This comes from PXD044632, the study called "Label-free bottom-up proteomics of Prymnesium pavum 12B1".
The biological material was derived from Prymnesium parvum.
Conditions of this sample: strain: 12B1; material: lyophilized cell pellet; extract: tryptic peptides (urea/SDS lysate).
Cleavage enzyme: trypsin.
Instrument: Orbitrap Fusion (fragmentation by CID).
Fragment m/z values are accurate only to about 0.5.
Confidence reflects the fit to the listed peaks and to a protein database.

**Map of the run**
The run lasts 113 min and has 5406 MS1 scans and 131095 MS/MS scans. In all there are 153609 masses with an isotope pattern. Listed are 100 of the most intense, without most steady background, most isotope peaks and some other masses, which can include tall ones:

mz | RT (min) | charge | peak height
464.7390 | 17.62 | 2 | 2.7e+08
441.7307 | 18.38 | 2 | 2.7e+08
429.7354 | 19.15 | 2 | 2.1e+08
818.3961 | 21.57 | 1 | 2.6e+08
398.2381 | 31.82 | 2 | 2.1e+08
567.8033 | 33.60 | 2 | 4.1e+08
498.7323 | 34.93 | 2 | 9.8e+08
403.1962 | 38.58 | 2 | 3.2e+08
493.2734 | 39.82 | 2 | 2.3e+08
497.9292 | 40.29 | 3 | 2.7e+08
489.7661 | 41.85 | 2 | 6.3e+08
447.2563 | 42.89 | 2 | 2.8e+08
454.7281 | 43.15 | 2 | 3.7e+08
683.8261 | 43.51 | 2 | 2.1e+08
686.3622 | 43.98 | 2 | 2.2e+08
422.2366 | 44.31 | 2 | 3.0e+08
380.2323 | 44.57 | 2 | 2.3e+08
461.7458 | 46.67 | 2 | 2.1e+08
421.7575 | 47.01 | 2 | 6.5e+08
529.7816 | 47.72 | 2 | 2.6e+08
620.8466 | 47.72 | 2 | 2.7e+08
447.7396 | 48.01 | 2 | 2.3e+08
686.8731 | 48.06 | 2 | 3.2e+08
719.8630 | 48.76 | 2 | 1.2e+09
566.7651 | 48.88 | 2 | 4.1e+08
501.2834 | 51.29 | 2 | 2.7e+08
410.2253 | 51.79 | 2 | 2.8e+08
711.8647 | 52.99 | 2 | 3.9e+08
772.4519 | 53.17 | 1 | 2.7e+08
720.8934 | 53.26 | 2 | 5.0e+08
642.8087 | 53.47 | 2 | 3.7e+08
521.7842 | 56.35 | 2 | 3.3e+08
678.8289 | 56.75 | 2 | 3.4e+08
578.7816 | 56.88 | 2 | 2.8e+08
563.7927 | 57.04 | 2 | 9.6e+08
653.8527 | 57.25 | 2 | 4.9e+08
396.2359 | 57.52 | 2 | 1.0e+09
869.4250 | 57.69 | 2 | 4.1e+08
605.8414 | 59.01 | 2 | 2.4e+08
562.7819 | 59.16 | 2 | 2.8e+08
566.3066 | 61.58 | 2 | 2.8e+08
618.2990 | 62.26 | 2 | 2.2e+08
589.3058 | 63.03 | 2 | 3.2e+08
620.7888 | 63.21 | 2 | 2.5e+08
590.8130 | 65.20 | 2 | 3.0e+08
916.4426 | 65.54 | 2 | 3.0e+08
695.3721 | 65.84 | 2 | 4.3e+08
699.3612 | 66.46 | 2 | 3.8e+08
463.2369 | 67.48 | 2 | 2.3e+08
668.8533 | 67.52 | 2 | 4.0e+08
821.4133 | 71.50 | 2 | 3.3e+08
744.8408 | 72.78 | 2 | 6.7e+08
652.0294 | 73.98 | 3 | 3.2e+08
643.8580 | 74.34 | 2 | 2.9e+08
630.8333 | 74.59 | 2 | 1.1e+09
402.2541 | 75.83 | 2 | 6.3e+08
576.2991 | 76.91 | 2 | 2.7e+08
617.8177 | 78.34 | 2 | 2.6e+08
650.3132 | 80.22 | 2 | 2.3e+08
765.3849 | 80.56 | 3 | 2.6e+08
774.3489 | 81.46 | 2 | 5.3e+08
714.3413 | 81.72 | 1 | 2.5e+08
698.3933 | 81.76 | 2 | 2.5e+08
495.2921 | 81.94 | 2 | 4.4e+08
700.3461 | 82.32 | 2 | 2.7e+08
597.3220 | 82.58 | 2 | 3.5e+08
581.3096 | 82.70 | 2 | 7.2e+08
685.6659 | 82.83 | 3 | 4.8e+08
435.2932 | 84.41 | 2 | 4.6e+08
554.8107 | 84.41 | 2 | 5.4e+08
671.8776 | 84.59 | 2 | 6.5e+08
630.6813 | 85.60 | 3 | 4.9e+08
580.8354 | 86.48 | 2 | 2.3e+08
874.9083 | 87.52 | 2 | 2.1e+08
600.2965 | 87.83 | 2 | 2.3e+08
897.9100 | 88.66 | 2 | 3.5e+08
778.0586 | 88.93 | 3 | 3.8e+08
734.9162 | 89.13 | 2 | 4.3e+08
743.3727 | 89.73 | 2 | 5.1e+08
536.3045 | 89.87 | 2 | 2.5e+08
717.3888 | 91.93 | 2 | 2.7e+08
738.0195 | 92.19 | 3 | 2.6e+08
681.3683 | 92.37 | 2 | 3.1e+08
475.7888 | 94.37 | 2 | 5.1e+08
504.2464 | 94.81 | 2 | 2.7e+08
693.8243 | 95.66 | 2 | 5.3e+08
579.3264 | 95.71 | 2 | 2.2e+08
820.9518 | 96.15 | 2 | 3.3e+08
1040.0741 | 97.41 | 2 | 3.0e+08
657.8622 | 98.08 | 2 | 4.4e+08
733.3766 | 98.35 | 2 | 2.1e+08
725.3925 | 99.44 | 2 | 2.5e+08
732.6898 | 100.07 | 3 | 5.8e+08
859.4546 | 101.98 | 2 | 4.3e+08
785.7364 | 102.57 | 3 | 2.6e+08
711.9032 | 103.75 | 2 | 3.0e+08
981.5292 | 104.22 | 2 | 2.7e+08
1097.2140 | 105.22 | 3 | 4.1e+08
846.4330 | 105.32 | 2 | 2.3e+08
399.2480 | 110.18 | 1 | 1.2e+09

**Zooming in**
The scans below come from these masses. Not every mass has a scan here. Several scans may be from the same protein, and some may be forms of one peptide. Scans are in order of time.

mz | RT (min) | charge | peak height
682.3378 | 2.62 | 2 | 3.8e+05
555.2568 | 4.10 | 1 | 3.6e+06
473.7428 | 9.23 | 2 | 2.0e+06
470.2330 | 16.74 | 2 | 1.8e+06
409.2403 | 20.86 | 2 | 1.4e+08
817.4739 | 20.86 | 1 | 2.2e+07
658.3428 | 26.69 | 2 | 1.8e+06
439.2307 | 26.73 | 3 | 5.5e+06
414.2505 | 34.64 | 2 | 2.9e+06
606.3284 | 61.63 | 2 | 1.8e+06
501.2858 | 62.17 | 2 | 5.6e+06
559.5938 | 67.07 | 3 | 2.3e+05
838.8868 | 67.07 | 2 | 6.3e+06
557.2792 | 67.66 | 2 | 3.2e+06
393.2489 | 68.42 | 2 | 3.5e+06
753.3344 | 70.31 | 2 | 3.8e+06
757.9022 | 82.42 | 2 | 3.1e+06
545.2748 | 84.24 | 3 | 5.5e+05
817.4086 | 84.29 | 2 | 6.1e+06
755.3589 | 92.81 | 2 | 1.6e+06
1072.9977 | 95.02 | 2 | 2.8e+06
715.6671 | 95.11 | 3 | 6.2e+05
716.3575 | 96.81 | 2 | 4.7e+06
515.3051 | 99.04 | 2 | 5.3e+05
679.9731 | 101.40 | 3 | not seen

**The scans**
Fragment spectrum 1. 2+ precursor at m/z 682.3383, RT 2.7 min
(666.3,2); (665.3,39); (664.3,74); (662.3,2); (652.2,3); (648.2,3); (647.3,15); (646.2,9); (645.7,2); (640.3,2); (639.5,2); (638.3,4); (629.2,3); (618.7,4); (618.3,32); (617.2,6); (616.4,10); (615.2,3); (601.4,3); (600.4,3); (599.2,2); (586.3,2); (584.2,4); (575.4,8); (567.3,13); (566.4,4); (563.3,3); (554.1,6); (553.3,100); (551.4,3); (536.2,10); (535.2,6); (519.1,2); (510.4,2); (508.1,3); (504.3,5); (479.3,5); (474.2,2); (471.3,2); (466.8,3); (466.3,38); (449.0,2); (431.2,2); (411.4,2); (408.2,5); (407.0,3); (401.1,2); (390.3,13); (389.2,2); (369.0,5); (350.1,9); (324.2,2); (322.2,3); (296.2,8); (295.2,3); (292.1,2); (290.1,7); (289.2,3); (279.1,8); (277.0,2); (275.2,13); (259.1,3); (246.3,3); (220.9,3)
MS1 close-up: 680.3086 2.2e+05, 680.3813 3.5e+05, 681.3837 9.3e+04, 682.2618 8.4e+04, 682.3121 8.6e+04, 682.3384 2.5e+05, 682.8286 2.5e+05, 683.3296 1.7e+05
Sequence: unknown

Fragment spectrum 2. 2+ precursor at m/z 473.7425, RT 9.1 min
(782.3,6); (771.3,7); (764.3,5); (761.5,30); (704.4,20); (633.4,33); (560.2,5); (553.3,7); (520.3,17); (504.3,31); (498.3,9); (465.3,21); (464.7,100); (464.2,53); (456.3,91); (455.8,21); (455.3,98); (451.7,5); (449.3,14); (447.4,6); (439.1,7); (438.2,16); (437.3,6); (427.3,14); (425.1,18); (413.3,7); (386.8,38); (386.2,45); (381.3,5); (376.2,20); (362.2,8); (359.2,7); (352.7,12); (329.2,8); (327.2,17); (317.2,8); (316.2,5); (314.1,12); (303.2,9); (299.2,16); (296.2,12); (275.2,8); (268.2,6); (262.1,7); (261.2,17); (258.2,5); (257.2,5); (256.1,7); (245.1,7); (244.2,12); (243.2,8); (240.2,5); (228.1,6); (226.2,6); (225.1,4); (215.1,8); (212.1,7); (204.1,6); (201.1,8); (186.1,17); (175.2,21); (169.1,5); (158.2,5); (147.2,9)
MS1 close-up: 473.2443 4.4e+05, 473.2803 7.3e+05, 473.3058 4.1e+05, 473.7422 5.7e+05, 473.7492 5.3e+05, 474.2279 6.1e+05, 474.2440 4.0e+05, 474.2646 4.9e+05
Sequence: ELAEQTQK
Confidence in the match: 0.99
Competing matches: none in contention
From: RNA helicase (AB1Y20_001007, A0AB34K721)
Fragment ions: 147.2: y1 | 275.2: y2 | 376.2: y3 | 504.3: y4 | 633.4: y5 | 317.2: y5^2 | 704.4: y6 | 352.7: y6^2 | 243.2: b2 | 314.1: b3 | 359.2: y3-17 | 225.1: b2-18 | 296.2: b3-18 | 425.1: b4-18 | 553.3: b5-18 | 782.3: b7-18 | 215.1: a2 | 464.7: precursor-18^2

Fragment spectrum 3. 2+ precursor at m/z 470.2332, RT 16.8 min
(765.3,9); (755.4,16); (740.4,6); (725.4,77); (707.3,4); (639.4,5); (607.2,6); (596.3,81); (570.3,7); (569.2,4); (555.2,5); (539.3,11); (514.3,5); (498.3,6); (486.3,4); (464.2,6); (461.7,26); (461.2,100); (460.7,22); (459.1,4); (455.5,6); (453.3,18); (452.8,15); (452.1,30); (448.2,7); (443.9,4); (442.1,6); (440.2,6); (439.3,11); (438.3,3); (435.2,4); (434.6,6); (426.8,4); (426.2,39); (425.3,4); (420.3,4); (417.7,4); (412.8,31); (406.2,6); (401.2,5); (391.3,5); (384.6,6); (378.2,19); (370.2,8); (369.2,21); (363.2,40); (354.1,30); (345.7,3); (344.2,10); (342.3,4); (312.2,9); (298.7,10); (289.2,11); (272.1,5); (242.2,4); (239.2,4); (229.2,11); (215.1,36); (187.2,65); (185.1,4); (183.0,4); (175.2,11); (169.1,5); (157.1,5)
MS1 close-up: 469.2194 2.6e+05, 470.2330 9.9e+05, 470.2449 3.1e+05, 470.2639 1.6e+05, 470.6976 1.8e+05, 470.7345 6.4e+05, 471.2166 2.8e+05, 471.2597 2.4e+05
Sequence: DVEGLNHR
Confidence in the match: 0.99
Competing matches: none in contention
From: Methenyltetrahydrofolate cyclohydrolase (AB1Y20_004693, A0AB34IZI8)
Fragment ions: 175.2: y1 | 312.2: y2 | 426.2: y3 | 539.3: y4 | 596.3: y5 | 298.7: y5^2 | 725.4: y6 | 363.2: y6^2 | 412.8: y7^2 | 215.1: b2 | 344.2: b3 | 401.2: b4 | 514.3: b5 | 765.3: b7 | 157.1: y1-18 | 707.3: y6-18 | 187.2: a2 | 486.3: a5 | 461.2: precursor-18^2

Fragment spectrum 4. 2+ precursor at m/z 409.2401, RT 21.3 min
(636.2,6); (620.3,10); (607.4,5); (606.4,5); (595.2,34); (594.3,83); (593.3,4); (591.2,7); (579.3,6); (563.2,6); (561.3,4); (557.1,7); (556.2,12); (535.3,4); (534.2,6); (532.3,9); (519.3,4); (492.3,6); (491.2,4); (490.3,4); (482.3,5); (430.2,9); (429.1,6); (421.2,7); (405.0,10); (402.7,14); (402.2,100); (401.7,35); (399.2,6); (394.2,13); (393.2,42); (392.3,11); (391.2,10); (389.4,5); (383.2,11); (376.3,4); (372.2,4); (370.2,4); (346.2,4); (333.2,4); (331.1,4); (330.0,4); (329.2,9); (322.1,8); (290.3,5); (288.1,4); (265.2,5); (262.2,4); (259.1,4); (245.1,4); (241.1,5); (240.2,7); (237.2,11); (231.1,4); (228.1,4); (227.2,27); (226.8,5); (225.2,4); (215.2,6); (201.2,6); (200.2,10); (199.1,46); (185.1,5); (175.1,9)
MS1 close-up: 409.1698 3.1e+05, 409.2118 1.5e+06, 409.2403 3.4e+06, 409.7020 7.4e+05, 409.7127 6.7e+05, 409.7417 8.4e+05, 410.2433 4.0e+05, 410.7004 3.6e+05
Sequence: LLVTTDR
Confidence in the match: 0.90
Competing matches: none in contention
From: SET domain-containing protein (AB1Y20_021887, A0AB34JF90)
Fragment ions: 175.1: y1 | 391.2: y3 | 492.3: y4 | 227.2: b2 | 199.1: a2

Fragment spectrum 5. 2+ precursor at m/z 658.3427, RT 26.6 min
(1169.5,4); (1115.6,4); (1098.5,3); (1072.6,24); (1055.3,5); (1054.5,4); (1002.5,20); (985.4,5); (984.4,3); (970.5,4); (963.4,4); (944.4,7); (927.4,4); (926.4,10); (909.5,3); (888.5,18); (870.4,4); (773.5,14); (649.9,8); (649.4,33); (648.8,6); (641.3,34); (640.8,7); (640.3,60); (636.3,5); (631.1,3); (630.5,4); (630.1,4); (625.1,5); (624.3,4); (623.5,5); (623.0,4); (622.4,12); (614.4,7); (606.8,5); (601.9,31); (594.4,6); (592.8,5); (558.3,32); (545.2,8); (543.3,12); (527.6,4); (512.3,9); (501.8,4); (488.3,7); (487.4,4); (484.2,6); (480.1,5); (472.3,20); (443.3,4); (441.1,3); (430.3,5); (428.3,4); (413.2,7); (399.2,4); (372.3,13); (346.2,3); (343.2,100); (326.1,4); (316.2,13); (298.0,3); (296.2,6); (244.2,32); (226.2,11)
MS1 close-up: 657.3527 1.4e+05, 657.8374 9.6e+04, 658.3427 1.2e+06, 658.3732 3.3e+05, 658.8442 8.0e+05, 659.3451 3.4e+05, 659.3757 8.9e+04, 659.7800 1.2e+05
Sequence: ISLNDDNTAKPK
Confidence in the match: 0.99
Competing matches: none in contention
From: Eukaryotic translation initiation factor 3 subunit K (AB1Y20_002051, A0AB34J9A0)
Fragment ions: 244.2: y2 | 372.3: y3 | 443.3: y4 | 773.5: y7 | 888.5: y8 | 1002.5: y9 | 501.8: y9^2 | 1115.6: y10 | 558.3: y10^2 | 601.9: y11^2 | 428.3: b4 | 543.3: b5 | 944.4: b9 | 1072.6: b10 | 1169.5: b11 | 226.2: y2-18 | 870.4: y8-18 | 984.4: y9-18 | 985.4: y9-17 | 1098.5: y10-17 | 296.2: b3-18 | 640.3: b6-18 | 926.4: b9-18 | 1054.5: b10-18 | 649.4: precursor-18^2

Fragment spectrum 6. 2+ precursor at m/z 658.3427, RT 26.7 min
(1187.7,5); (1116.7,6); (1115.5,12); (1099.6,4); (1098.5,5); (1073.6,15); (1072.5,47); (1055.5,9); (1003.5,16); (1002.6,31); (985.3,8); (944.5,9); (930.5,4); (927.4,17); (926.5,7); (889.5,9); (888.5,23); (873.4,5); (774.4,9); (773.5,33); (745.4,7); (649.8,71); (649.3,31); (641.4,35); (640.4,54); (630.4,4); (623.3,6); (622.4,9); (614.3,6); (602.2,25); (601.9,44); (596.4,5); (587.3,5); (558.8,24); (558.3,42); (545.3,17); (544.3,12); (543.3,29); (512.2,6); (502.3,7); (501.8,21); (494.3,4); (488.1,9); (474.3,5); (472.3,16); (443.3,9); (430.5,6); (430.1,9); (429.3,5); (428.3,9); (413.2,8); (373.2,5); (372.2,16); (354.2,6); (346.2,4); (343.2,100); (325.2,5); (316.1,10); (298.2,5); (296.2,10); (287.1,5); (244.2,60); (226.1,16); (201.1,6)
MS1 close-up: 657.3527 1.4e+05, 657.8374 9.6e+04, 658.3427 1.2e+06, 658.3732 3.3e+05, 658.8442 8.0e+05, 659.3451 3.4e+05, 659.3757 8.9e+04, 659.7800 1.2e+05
The same precursor as scan 5 and at about the same time. Recurring here: scan 5's y4, y7, y8, y9, y9^2, y10, y10^2 and y11^2.
Sequence: ISLNDDNTAKPK
Confidence in the match: 0.99
Competing matches: none in contention
From: Eukaryotic translation initiation factor 3 subunit K (AB1Y20_002051, A0AB34J9A0)
Fragment ions: 244.2: y2 | 372.2: y3 | 443.3: y4 | 544.3: y5 | 773.5: y7 | 888.5: y8 | 1002.6: y9 | 501.8: y9^2 | 1115.5: y10 | 558.3: y10^2 | 601.9: y11^2 | 201.1: b2 | 428.3: b4 | 543.3: b5 | 873.4: b8 | 944.5: b9 | 1072.5: b10 | 226.1: y2-18 | 354.2: y3-18 | 1098.5: y10-17 | 296.2: b3-18 | 926.5: b9-18 | 927.4: b9-17 | 1055.5: b10-17 | 630.4: a6 | 649.8: precursor-18^2 | 373.2: y3+i | 774.4: y7+i | 889.5: y8+i | 1003.5: y9+i | 1073.6: b10+i | 1099.6: y10-17+i | 1116.7: y10+i

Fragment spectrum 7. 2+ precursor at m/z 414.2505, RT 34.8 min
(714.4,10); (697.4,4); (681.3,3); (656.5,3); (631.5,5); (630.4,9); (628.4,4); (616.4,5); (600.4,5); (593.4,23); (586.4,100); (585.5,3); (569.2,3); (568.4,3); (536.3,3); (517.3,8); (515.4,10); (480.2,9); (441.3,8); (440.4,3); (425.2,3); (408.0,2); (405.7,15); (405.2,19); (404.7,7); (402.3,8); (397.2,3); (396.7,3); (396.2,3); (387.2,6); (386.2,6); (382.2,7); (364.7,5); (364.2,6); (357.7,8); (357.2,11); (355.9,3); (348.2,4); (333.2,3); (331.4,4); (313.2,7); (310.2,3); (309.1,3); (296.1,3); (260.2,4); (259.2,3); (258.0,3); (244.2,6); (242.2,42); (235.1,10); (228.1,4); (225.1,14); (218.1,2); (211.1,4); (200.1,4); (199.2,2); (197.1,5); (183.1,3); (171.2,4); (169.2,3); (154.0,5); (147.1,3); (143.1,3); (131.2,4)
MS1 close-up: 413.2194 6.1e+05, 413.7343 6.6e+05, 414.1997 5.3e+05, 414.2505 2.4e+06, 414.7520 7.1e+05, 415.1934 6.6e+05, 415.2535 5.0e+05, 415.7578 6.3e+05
Sequence: IQAASLPK
Confidence in the match: 0.99
Competing matches: none in contention
From: RNA helicase (AB1Y20_022348, A0AB34JFY1)
Fragment ions: 147.1: y1 | 244.2: y2 | 357.2: y3 | 515.4: y5 | 586.4: y6 | 714.4: y7 | 357.7: y7^2 | 242.2: b2 | 313.2: b3 | 568.4: y6-18 | 697.4: y7-17 | 225.1: b2-17 | 296.1: b3-17 | 405.2: precursor-18^2

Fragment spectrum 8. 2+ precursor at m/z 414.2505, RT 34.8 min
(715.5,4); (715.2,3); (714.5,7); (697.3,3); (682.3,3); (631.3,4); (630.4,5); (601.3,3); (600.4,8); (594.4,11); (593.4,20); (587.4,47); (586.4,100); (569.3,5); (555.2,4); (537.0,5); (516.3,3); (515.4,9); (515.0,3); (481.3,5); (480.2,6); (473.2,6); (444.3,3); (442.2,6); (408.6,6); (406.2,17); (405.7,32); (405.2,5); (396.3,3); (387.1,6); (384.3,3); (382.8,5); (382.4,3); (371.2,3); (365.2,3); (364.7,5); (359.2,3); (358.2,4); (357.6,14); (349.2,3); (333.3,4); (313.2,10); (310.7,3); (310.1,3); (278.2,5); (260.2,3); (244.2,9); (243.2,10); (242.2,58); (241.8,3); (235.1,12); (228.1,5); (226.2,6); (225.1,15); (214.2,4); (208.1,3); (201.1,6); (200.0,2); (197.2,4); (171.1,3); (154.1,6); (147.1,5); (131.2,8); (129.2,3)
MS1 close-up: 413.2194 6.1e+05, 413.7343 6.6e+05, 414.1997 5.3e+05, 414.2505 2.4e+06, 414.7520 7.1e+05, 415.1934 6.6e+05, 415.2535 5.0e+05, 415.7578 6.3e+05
Same precursor as scan 7 and at about the same time. Recurring here: scan 7's b2, b3, y1, y2, y5, y6, y7 and y7^2.
Sequence: IQAASLPK
Confidence in the match: 0.99
Competing matches: none in contention
From: RNA helicase (AB1Y20_022348, A0AB34JFY1)
Fragment ions: 147.1: y1 | 244.2: y2 | 444.3: y4 | 515.4: y5 | 586.4: y6 | 714.5: y7 | 357.6: y7^2 | 242.2: b2 | 313.2: b3 | 384.3: b4 | 129.2: y1-18 | 225.1: b2-17 | 405.7: precursor-18^2 | 516.3: y5+i | 587.4: y6+i

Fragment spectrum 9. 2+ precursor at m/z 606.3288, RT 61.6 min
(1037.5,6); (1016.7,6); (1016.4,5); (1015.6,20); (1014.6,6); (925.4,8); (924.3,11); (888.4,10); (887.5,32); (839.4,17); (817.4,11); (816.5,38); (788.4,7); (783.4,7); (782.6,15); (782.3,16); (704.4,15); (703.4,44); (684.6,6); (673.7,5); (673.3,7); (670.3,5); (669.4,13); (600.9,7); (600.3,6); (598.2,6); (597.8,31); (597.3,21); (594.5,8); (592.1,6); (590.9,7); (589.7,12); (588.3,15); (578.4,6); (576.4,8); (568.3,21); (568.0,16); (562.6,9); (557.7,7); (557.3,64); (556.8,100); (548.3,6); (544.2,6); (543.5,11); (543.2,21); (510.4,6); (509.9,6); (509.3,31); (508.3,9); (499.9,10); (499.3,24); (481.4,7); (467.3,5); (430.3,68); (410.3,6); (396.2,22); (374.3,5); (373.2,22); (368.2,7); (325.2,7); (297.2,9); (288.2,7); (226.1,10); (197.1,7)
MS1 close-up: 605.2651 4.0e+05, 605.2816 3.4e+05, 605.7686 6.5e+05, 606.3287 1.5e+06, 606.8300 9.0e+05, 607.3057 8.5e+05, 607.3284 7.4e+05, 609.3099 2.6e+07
Sequence: VPQALC(cam)IGPTR
Confidence in the match: 0.99
Competing matches: none in contention
From: RNA helicase (AB1Y20_022348, A0AB34JFY1)
Fragment ions: 373.2: y3 | 430.3: y4 | 543.2: y5 | 703.4: y6 | 816.5: y7 | 887.5: y8 | 1015.6: y9 | 508.3: y9^2 | 556.8: y10^2 | 197.1: b2 | 325.2: b3 | 396.2: b4 | 509.3: b5 | 669.4: b6 | 782.6: b7 | 839.4: b8 | 1037.5: b10 | 499.3: y9-18^2 | 297.2: a3 | 368.2: a4 | 597.8: precursor-18^2 | 374.3: y3+i | 670.3: b6+i | 704.4: y6+i | 783.4: b7+i | 817.4: y7+i | 888.4: y8+i

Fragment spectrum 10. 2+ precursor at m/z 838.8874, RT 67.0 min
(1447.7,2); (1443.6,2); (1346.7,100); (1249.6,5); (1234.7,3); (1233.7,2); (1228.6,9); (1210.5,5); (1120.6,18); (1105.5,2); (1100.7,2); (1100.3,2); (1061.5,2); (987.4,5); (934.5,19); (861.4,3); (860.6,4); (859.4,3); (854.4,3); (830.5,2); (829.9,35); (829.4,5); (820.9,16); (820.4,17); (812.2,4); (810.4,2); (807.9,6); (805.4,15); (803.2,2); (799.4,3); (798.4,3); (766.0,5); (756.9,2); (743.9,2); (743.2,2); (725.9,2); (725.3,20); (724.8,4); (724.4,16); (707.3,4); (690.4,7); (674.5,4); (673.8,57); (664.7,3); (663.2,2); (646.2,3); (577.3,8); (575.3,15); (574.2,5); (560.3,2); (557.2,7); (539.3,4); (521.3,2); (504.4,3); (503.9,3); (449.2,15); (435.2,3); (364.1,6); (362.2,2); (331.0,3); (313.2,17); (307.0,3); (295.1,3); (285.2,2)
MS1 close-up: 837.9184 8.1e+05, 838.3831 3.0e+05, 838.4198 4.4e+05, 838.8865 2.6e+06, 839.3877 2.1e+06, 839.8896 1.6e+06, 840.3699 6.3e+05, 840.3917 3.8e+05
Sequence: AGTTPEWEDLQSQSK
Confidence in the match: 0.99
Competing matches: none in contention
From: Heterokaryon incompatibility domain-containing protein (AB1Y20_019678, A0AB34JV61)
Fragment ions: 362.2: y3 | 449.2: y4 | 577.3: y5 | 690.4: y6 | 805.4: y7 | 934.5: y8 | 1120.6: y9 | 1249.6: y10 | 1346.7: y11 | 673.8: y11^2 | 1447.7: y12 | 724.4: y12^2 | 557.2: b6 | 743.2: b7 | 987.4: b9 | 1100.7: b10 | 1228.6: b11 | 1443.6: b13 | 560.3: y5-17 | 313.2: b4-18 | 539.3: b6-18 | 725.3: b7-18 | 854.4: b8-18 | 1210.5: b11-18 | 829.9: precursor-18^2

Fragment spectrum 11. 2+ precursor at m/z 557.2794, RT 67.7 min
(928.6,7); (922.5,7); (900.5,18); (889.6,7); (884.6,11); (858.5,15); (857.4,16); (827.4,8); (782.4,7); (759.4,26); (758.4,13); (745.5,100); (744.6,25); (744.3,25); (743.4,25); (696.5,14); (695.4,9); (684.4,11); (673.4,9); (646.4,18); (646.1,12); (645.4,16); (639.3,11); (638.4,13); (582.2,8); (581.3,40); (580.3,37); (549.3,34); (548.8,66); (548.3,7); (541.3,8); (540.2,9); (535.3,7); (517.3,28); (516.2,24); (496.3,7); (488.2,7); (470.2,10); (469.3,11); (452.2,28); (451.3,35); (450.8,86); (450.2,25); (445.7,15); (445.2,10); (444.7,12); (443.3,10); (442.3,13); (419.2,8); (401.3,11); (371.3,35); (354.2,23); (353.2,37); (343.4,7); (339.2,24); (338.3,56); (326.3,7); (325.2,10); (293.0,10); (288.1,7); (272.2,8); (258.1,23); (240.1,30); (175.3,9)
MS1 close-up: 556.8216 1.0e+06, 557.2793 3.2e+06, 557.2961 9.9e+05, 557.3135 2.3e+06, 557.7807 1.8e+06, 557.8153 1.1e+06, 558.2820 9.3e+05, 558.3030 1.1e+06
Sequence: EQIYEIYR
Confidence in the match: 0.98
Competing matches: none in contention
From: RNA helicase (AB1Y20_001007, A0AB34K721)
Fragment ions: 175.3: y1 | 338.3: y2 | 451.3: y3 | 580.3: y4 | 743.4: y5 | 258.1: b2 | 371.3: b3 | 240.1: b2-18 | 353.2: b3-18 | 516.2: b4-18 | 517.3: b4-17 | 645.4: b5-18 | 758.4: b6-18 | 759.4: b6-17 | 922.5: b7-17 | 548.3: precursor-18^2

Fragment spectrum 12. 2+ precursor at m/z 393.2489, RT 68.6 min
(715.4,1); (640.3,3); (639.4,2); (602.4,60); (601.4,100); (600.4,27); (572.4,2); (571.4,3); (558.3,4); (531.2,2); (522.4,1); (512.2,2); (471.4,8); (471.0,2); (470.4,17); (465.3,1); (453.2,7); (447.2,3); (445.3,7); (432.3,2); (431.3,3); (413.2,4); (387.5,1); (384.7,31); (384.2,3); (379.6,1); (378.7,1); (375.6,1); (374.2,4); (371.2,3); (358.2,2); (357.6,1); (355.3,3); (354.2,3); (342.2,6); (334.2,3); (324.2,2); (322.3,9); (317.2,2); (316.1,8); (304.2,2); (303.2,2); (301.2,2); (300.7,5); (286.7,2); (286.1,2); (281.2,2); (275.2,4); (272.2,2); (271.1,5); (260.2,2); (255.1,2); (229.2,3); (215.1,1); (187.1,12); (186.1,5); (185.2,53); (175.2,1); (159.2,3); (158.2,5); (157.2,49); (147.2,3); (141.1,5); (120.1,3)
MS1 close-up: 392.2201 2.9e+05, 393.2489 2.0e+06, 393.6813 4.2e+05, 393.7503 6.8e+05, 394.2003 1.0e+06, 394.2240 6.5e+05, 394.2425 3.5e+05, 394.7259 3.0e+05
Sequence: AIMPILK
Confidence in the match: 0.98
Competing matches: none in contention
From: RNA helicase (AB1Y20_001007, A0AB34K721)
Fragment ions: 147.2: y1 | 260.2: y2 | 470.4: y4 | 601.4: y5 | 301.2: y5^2 | 185.2: b2 | 316.1: b3 | 413.2: b4 | 355.3: y3-18 | 157.2: a2 | 384.7: precursor-18^2

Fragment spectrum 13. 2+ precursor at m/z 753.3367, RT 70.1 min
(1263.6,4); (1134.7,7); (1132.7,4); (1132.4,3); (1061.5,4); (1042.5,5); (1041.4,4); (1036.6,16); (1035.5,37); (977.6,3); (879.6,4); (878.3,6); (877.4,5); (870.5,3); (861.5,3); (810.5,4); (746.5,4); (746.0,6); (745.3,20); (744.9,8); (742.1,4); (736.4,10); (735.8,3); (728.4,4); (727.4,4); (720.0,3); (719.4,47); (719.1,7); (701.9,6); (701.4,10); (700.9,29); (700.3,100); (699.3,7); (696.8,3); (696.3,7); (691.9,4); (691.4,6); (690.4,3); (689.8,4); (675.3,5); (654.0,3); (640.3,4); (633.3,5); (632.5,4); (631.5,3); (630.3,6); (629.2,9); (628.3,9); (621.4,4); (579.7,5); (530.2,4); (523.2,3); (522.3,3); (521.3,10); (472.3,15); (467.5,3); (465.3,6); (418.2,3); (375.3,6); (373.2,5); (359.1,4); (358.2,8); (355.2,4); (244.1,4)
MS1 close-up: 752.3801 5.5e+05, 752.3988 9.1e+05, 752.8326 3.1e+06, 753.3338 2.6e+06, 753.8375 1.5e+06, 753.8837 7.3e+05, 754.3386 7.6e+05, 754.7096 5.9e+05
Sequence: not identified

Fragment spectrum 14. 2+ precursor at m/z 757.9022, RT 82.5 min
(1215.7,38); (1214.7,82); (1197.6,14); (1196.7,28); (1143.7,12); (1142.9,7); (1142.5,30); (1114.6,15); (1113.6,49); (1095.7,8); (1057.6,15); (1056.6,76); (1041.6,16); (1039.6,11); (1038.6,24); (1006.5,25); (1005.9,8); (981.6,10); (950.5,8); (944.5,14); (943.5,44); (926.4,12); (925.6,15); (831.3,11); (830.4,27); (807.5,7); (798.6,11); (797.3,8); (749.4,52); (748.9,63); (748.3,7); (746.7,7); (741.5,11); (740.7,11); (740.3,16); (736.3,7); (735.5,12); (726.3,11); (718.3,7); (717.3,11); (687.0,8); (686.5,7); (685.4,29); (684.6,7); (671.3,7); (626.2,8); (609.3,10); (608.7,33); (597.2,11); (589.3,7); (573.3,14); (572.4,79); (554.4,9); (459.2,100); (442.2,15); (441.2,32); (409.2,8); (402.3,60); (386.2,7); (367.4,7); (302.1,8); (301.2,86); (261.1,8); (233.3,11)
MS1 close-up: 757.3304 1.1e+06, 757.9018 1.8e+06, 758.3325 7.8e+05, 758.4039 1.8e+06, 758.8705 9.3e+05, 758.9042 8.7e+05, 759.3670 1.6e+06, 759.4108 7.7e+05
Sequence: GDSITDQIIIGTPGK
Confidence in the match: 0.99
Competing matches: none in contention
From: RNA helicase (AB1Y20_022348, A0AB34JFY1)
Fragment ions: 301.2: y3 | 402.3: y4 | 459.2: y5 | 572.4: y6 | 685.4: y7 | 798.6: y8 | 1041.6: y10 | 1142.5: y11 | 589.3: b6 | 717.3: b7 | 830.4: b8 | 943.5: b9 | 1056.6: b10 | 1113.6: b11 | 1214.7: b12 | 441.2: y5-18 | 554.4: y6-18 | 925.6: b9-18 | 1038.6: b10-18 | 1095.7: b11-18 | 1196.7: b12-18 | 748.9: precursor-18^2 | 573.3: y6+i | 686.5: y7+i | 831.3: b8+i | 944.5: b9+i | 1057.6: b10+i | 1114.6: b11+i | 1215.7: b12+i

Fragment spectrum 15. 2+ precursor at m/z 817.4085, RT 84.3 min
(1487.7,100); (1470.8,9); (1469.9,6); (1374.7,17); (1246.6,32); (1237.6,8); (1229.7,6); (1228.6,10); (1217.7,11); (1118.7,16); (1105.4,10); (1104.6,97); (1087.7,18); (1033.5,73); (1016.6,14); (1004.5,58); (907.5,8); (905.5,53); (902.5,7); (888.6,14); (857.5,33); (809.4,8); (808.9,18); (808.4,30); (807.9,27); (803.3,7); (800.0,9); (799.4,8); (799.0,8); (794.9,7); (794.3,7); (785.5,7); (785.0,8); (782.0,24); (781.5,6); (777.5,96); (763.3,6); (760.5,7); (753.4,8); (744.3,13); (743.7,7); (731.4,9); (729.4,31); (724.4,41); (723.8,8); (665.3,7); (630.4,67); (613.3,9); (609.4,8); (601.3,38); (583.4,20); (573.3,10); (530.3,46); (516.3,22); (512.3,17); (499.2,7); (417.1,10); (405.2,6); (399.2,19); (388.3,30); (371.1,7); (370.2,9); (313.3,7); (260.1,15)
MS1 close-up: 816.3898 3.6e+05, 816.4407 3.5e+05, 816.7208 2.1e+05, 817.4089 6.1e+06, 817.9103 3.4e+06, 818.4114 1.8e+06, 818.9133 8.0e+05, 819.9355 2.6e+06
Sequence: DATEIAQQFNQQIK
Confidence in the match: 0.99
Competing matches: none in contention
From: Methenyltetrahydrofolate cyclohydrolase (AB1Y20_004693, A0AB34IZI8)
Fragment ions: 388.3: y3 | 516.3: y4 | 630.4: y5 | 777.5: y6 | 905.5: y7 | 1033.5: y8 | 1104.6: y9 | 1217.7: y10 | 609.4: y10^2 | 724.4: y12^2 | 417.1: b4 | 530.3: b5 | 601.3: b6 | 729.4: b7 | 857.5: b8 | 1004.5: b9 | 1118.7: b10 | 1246.6: b11 | 1374.7: b12 | 1487.7: b13 | 370.2: y3-18 | 499.2: y4-17 | 613.3: y5-17 | 760.5: y6-17 | 888.6: y7-17 | 1016.6: y8-17 | 1087.7: y9-17 | 399.2: b4-18 | 512.3: b5-18 | 583.4: b6-18 | 1228.6: b11-18 | 1470.8: b13-17 | 260.1: a3 | 573.3: a6 | 808.4: precursor-18^2

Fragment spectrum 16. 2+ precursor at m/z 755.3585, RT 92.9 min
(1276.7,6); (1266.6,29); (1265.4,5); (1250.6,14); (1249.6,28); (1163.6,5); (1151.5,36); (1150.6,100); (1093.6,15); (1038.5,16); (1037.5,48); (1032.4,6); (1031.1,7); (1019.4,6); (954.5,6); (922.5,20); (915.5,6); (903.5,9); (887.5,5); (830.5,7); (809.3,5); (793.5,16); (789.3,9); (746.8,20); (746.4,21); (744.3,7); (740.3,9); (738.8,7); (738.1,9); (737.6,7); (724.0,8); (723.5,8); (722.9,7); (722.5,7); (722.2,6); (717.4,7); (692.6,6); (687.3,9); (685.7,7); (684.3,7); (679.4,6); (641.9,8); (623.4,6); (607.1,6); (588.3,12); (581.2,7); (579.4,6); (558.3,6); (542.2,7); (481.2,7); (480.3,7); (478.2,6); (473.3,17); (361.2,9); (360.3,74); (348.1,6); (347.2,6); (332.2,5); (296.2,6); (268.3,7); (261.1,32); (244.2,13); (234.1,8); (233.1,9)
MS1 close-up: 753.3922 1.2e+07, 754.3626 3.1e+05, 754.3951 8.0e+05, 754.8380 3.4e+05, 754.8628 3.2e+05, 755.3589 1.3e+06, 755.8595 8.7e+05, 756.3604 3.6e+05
Sequence: M(ox)LVLDEADEMLSK
Confidence in the match: 0.99
Competing matches: none in contention
From: RNA helicase (AB1Y20_001007, A0AB34K721)
Fragment ions: 347.2: y3 | 478.2: y4 | 722.5: y6 | 793.5: y7 | 922.5: y8 | 1037.5: y9 | 1150.6: y10 | 1249.6: y11 | 261.1: b2 | 360.3: b3 | 473.3: b4 | 588.3: b5 | 717.4: b6 | 903.5: b8 | 1032.4: b9 | 1163.6: b10 | 1276.7: b11 | 233.1: a2 | 332.2: a3 | 746.4: precursor-18^2 | 361.2: b3+i | 1038.5: y9+i | 1151.5: y10+i | 1250.6: y11+i

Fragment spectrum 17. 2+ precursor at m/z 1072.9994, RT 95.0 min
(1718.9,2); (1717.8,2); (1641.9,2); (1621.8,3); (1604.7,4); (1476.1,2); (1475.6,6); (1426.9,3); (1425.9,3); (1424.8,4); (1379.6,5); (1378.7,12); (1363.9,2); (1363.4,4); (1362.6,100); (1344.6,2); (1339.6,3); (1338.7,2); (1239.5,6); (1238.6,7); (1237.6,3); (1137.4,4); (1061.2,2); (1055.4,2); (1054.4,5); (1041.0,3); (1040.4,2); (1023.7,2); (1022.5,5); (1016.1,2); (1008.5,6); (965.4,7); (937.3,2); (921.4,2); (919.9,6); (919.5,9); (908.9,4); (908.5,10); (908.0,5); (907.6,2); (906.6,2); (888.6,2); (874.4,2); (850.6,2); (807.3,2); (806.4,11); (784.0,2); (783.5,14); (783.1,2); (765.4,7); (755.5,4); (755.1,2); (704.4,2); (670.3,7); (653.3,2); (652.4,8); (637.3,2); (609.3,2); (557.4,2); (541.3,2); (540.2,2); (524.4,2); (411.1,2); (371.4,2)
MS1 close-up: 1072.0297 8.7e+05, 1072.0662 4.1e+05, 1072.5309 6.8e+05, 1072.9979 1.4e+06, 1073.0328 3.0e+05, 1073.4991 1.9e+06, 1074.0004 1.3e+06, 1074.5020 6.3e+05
Sequence: EGLIQEIPQDTDPEEFER
Confidence in the match: 0.90
Competing matches: none in contention
From: RNA helicase (AB1Y20_022348, A0AB34JFY1)
Fragment ions: 806.4: y6 | 921.4: y7 | 1022.5: y8 | 1137.4: y9 | 1362.6: y11 | 1475.6: y12 | 1604.7: y13 | 670.3: b6 | 783.5: b7 | 1008.5: b9 | 1339.6: b12 | 524.4: b5-17 | 652.4: b6-18 | 765.4: b7-18 | 755.5: a7 | 807.3: y6+i | 1023.7: y8+i | 1363.4: y11+i

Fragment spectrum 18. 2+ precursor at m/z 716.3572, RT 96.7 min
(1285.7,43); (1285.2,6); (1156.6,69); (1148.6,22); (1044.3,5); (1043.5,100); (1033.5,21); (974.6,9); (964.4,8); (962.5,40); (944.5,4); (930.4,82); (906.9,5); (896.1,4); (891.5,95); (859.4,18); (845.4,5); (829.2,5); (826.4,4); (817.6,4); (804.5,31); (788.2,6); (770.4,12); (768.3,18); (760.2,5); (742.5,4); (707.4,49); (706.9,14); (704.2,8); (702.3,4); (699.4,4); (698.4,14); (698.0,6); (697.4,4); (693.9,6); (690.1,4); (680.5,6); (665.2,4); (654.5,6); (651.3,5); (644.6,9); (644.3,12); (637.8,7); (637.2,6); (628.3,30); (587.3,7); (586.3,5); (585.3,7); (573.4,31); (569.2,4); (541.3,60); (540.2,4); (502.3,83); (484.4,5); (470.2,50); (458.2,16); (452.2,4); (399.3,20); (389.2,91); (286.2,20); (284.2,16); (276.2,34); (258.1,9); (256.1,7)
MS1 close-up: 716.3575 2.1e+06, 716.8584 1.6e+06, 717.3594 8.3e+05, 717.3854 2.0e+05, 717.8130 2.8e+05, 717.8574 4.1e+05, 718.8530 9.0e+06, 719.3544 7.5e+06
Sequence: (ac)-AGLDAASC(cam)AALLEK
Confidence in the match: 0.99
Competing matches: none in contention
From: Eukaryotic translation initiation factor 3 subunit K (AB1Y20_002051, A0AB34J9A0)
Fragment ions: 276.2: y2 | 389.2: y3 | 502.3: y4 | 573.4: y5 | 644.3: y6 | 804.5: y7 | 891.5: y8 | 962.5: y9 | 1033.5: y10 | 1148.6: y11 | 284.2: b3 | 399.3: b4 | 470.2: b5 | 541.3: b6 | 628.3: b7 | 788.2: b8 | 859.4: b9 | 930.4: b10 | 1043.5: b11 | 1156.6: b12 | 1285.7: b13 | 258.1: y2-18 | 484.4: y4-18 | 944.5: y9-18 | 452.2: b5-18 | 770.4: b8-18 | 256.1: a3 | 707.4: precursor-18^2

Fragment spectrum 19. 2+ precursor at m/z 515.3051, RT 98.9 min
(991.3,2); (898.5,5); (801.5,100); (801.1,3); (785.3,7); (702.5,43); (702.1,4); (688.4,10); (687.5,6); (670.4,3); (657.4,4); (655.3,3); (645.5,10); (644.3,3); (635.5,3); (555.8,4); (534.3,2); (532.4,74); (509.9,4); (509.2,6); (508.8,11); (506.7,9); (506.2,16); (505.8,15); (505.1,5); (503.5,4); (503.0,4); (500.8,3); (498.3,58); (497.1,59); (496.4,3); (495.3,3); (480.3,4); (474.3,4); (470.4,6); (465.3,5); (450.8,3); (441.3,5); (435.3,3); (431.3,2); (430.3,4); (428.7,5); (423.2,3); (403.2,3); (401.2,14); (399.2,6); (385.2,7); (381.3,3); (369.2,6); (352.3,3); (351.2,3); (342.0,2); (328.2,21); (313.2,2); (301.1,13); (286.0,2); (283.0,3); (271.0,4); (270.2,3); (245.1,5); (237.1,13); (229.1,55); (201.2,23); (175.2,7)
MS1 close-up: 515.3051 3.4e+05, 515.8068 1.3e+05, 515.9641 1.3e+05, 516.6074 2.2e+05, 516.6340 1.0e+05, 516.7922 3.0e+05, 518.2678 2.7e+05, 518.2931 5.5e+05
Sequence: VEVGLPFLR
Confidence in the match: 0.99
Competing matches: none in contention
From: AsmA-like C-terminal domain-containing protein (AB1Y20_000491, A0AB34K8Q0)
Fragment ions: 175.2: y1 | 435.3: y3 | 532.4: y4 | 645.5: y5 | 702.5: y6 | 801.5: y7 | 401.2: y7^2 | 229.1: b2 | 328.2: b3 | 385.2: b4 | 480.3: b5-18 | 201.2: a2 | 506.2: precursor-18^2

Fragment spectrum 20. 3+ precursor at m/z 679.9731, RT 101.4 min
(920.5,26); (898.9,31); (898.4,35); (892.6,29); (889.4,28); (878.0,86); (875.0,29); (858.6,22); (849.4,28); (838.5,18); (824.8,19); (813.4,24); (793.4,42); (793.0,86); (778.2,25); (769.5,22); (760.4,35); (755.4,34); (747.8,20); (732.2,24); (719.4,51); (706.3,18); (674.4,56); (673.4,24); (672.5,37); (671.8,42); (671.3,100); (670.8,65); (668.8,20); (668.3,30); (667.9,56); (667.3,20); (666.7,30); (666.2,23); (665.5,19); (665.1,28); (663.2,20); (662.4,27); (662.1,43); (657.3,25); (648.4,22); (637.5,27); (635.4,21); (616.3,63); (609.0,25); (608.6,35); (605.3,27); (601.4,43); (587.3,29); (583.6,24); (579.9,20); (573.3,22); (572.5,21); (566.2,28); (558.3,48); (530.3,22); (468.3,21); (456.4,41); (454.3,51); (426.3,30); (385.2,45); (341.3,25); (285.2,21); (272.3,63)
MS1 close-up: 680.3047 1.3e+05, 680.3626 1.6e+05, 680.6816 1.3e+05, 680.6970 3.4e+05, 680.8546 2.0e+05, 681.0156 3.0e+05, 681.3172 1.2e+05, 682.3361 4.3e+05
Sequence: ELFDAMAHTFDGSC(cam)ALPR
Confidence in the match: 0.99
Competing matches: none in contention
From: Uncharacterized protein (AB1Y20_020516, A0AB34JUX5)
Fragment ions: 272.3: y2 | 385.2: y3 | 456.4: y4 | 616.3: y5 | 760.4: y7 | 666.7: y12^2 | 732.2: y13^2 | 824.8: y15^2 | 898.4: y16^2 | 778.2: b7 | 668.3: b12^2

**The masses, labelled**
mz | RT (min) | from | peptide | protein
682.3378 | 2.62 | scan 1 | unlabelled | -
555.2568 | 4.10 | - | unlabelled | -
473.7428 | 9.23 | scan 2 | ELAEQTQK | RNA helicase (A0AB34K721)
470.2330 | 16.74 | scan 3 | DVEGLNHR | Methenyltetrahydrofolate cyclohydrolase (A0AB34IZI8)
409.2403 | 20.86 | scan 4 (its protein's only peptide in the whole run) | LLVTTDR | SET domain-containing protein (A0AB34JF90) (rests on one peptide)
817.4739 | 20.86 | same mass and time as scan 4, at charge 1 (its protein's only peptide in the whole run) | LLVTTDR | SET domain-containing protein (A0AB34JF90) (rests on one peptide)
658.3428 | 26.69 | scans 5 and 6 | ISLNDDNTAKPK | Eukaryotic translation initiation factor 3 subunit K (A0AB34J9A0)
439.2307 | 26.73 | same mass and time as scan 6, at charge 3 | ISLNDDNTAKPK | Eukaryotic translation initiation factor 3 subunit K (A0AB34J9A0)
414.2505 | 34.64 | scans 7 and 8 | IQAASLPK | RNA helicase (A0AB34JFY1)
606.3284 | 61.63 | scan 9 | VPQALC(cam)IGPTR | RNA helicase (A0AB34JFY1)
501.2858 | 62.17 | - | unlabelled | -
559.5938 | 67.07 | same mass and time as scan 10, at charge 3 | AGTTPEWEDLQSQSK | Heterokaryon incompatibility domain-containing protein (A0AB34JV61)
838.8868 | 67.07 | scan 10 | AGTTPEWEDLQSQSK | Heterokaryon incompatibility domain-containing protein (A0AB34JV61)
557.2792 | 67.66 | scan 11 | EQIYEIYR | RNA helicase (A0AB34K721)
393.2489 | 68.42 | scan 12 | AIMPILK | RNA helicase (A0AB34K721)
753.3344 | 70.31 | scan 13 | unlabelled | -
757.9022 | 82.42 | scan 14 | GDSITDQIIIGTPGK | RNA helicase (A0AB34JFY1)
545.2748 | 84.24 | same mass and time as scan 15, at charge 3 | DATEIAQQFNQQIK | Methenyltetrahydrofolate cyclohydrolase (A0AB34IZI8)
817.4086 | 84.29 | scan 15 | DATEIAQQFNQQIK | Methenyltetrahydrofolate cyclohydrolase (A0AB34IZI8)
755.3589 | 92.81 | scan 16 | M(ox)LVLDEADEMLSK | RNA helicase (A0AB34K721)
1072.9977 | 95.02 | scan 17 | EGLIQEIPQDTDPEEFER | RNA helicase (A0AB34JFY1)
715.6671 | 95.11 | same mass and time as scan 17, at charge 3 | EGLIQEIPQDTDPEEFER | RNA helicase (A0AB34JFY1)
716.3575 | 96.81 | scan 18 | (ac)-AGLDAASC(cam)AALLEK | Eukaryotic translation initiation factor 3 subunit K (A0AB34J9A0)
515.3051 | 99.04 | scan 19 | VEVGLPFLR | AsmA-like C-terminal domain-containing protein (A0AB34K8Q0)
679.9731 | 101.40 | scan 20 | ELFDAMAHTFDGSC(cam)ALPR | Uncharacterized protein (A0AB34JUX5)

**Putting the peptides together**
- Scans 2, 11, 12 and 16: 4 peptides of RNA helicase (AB1Y20_001007, A0AB34K721). These scans cover residues 49-55, 98-105, 164-176 and 180-187 of its 299 residues.
- Scans 3 and 15: 2 peptides of Methenyltetrahydrofolate cyclohydrolase (AB1Y20_004693, A0AB34IZI8). These scans cover residues 5-18 and 113-120 of its 336 residues.
- Scans 5, 6 and 18: 2 peptides of Eukaryotic translation initiation factor 3 subunit K (AB1Y20_002051, A0AB34J9A0). These scans cover residues 2-15 and 185-196 of its 218 residues.
- Scans 7, 8, 9, 14 and 17: 4 peptides of RNA helicase (AB1Y20_022348, A0AB34JFY1). These scans cover residues 95-102, 136-146, 183-197 and 442-459 of its 463 residues.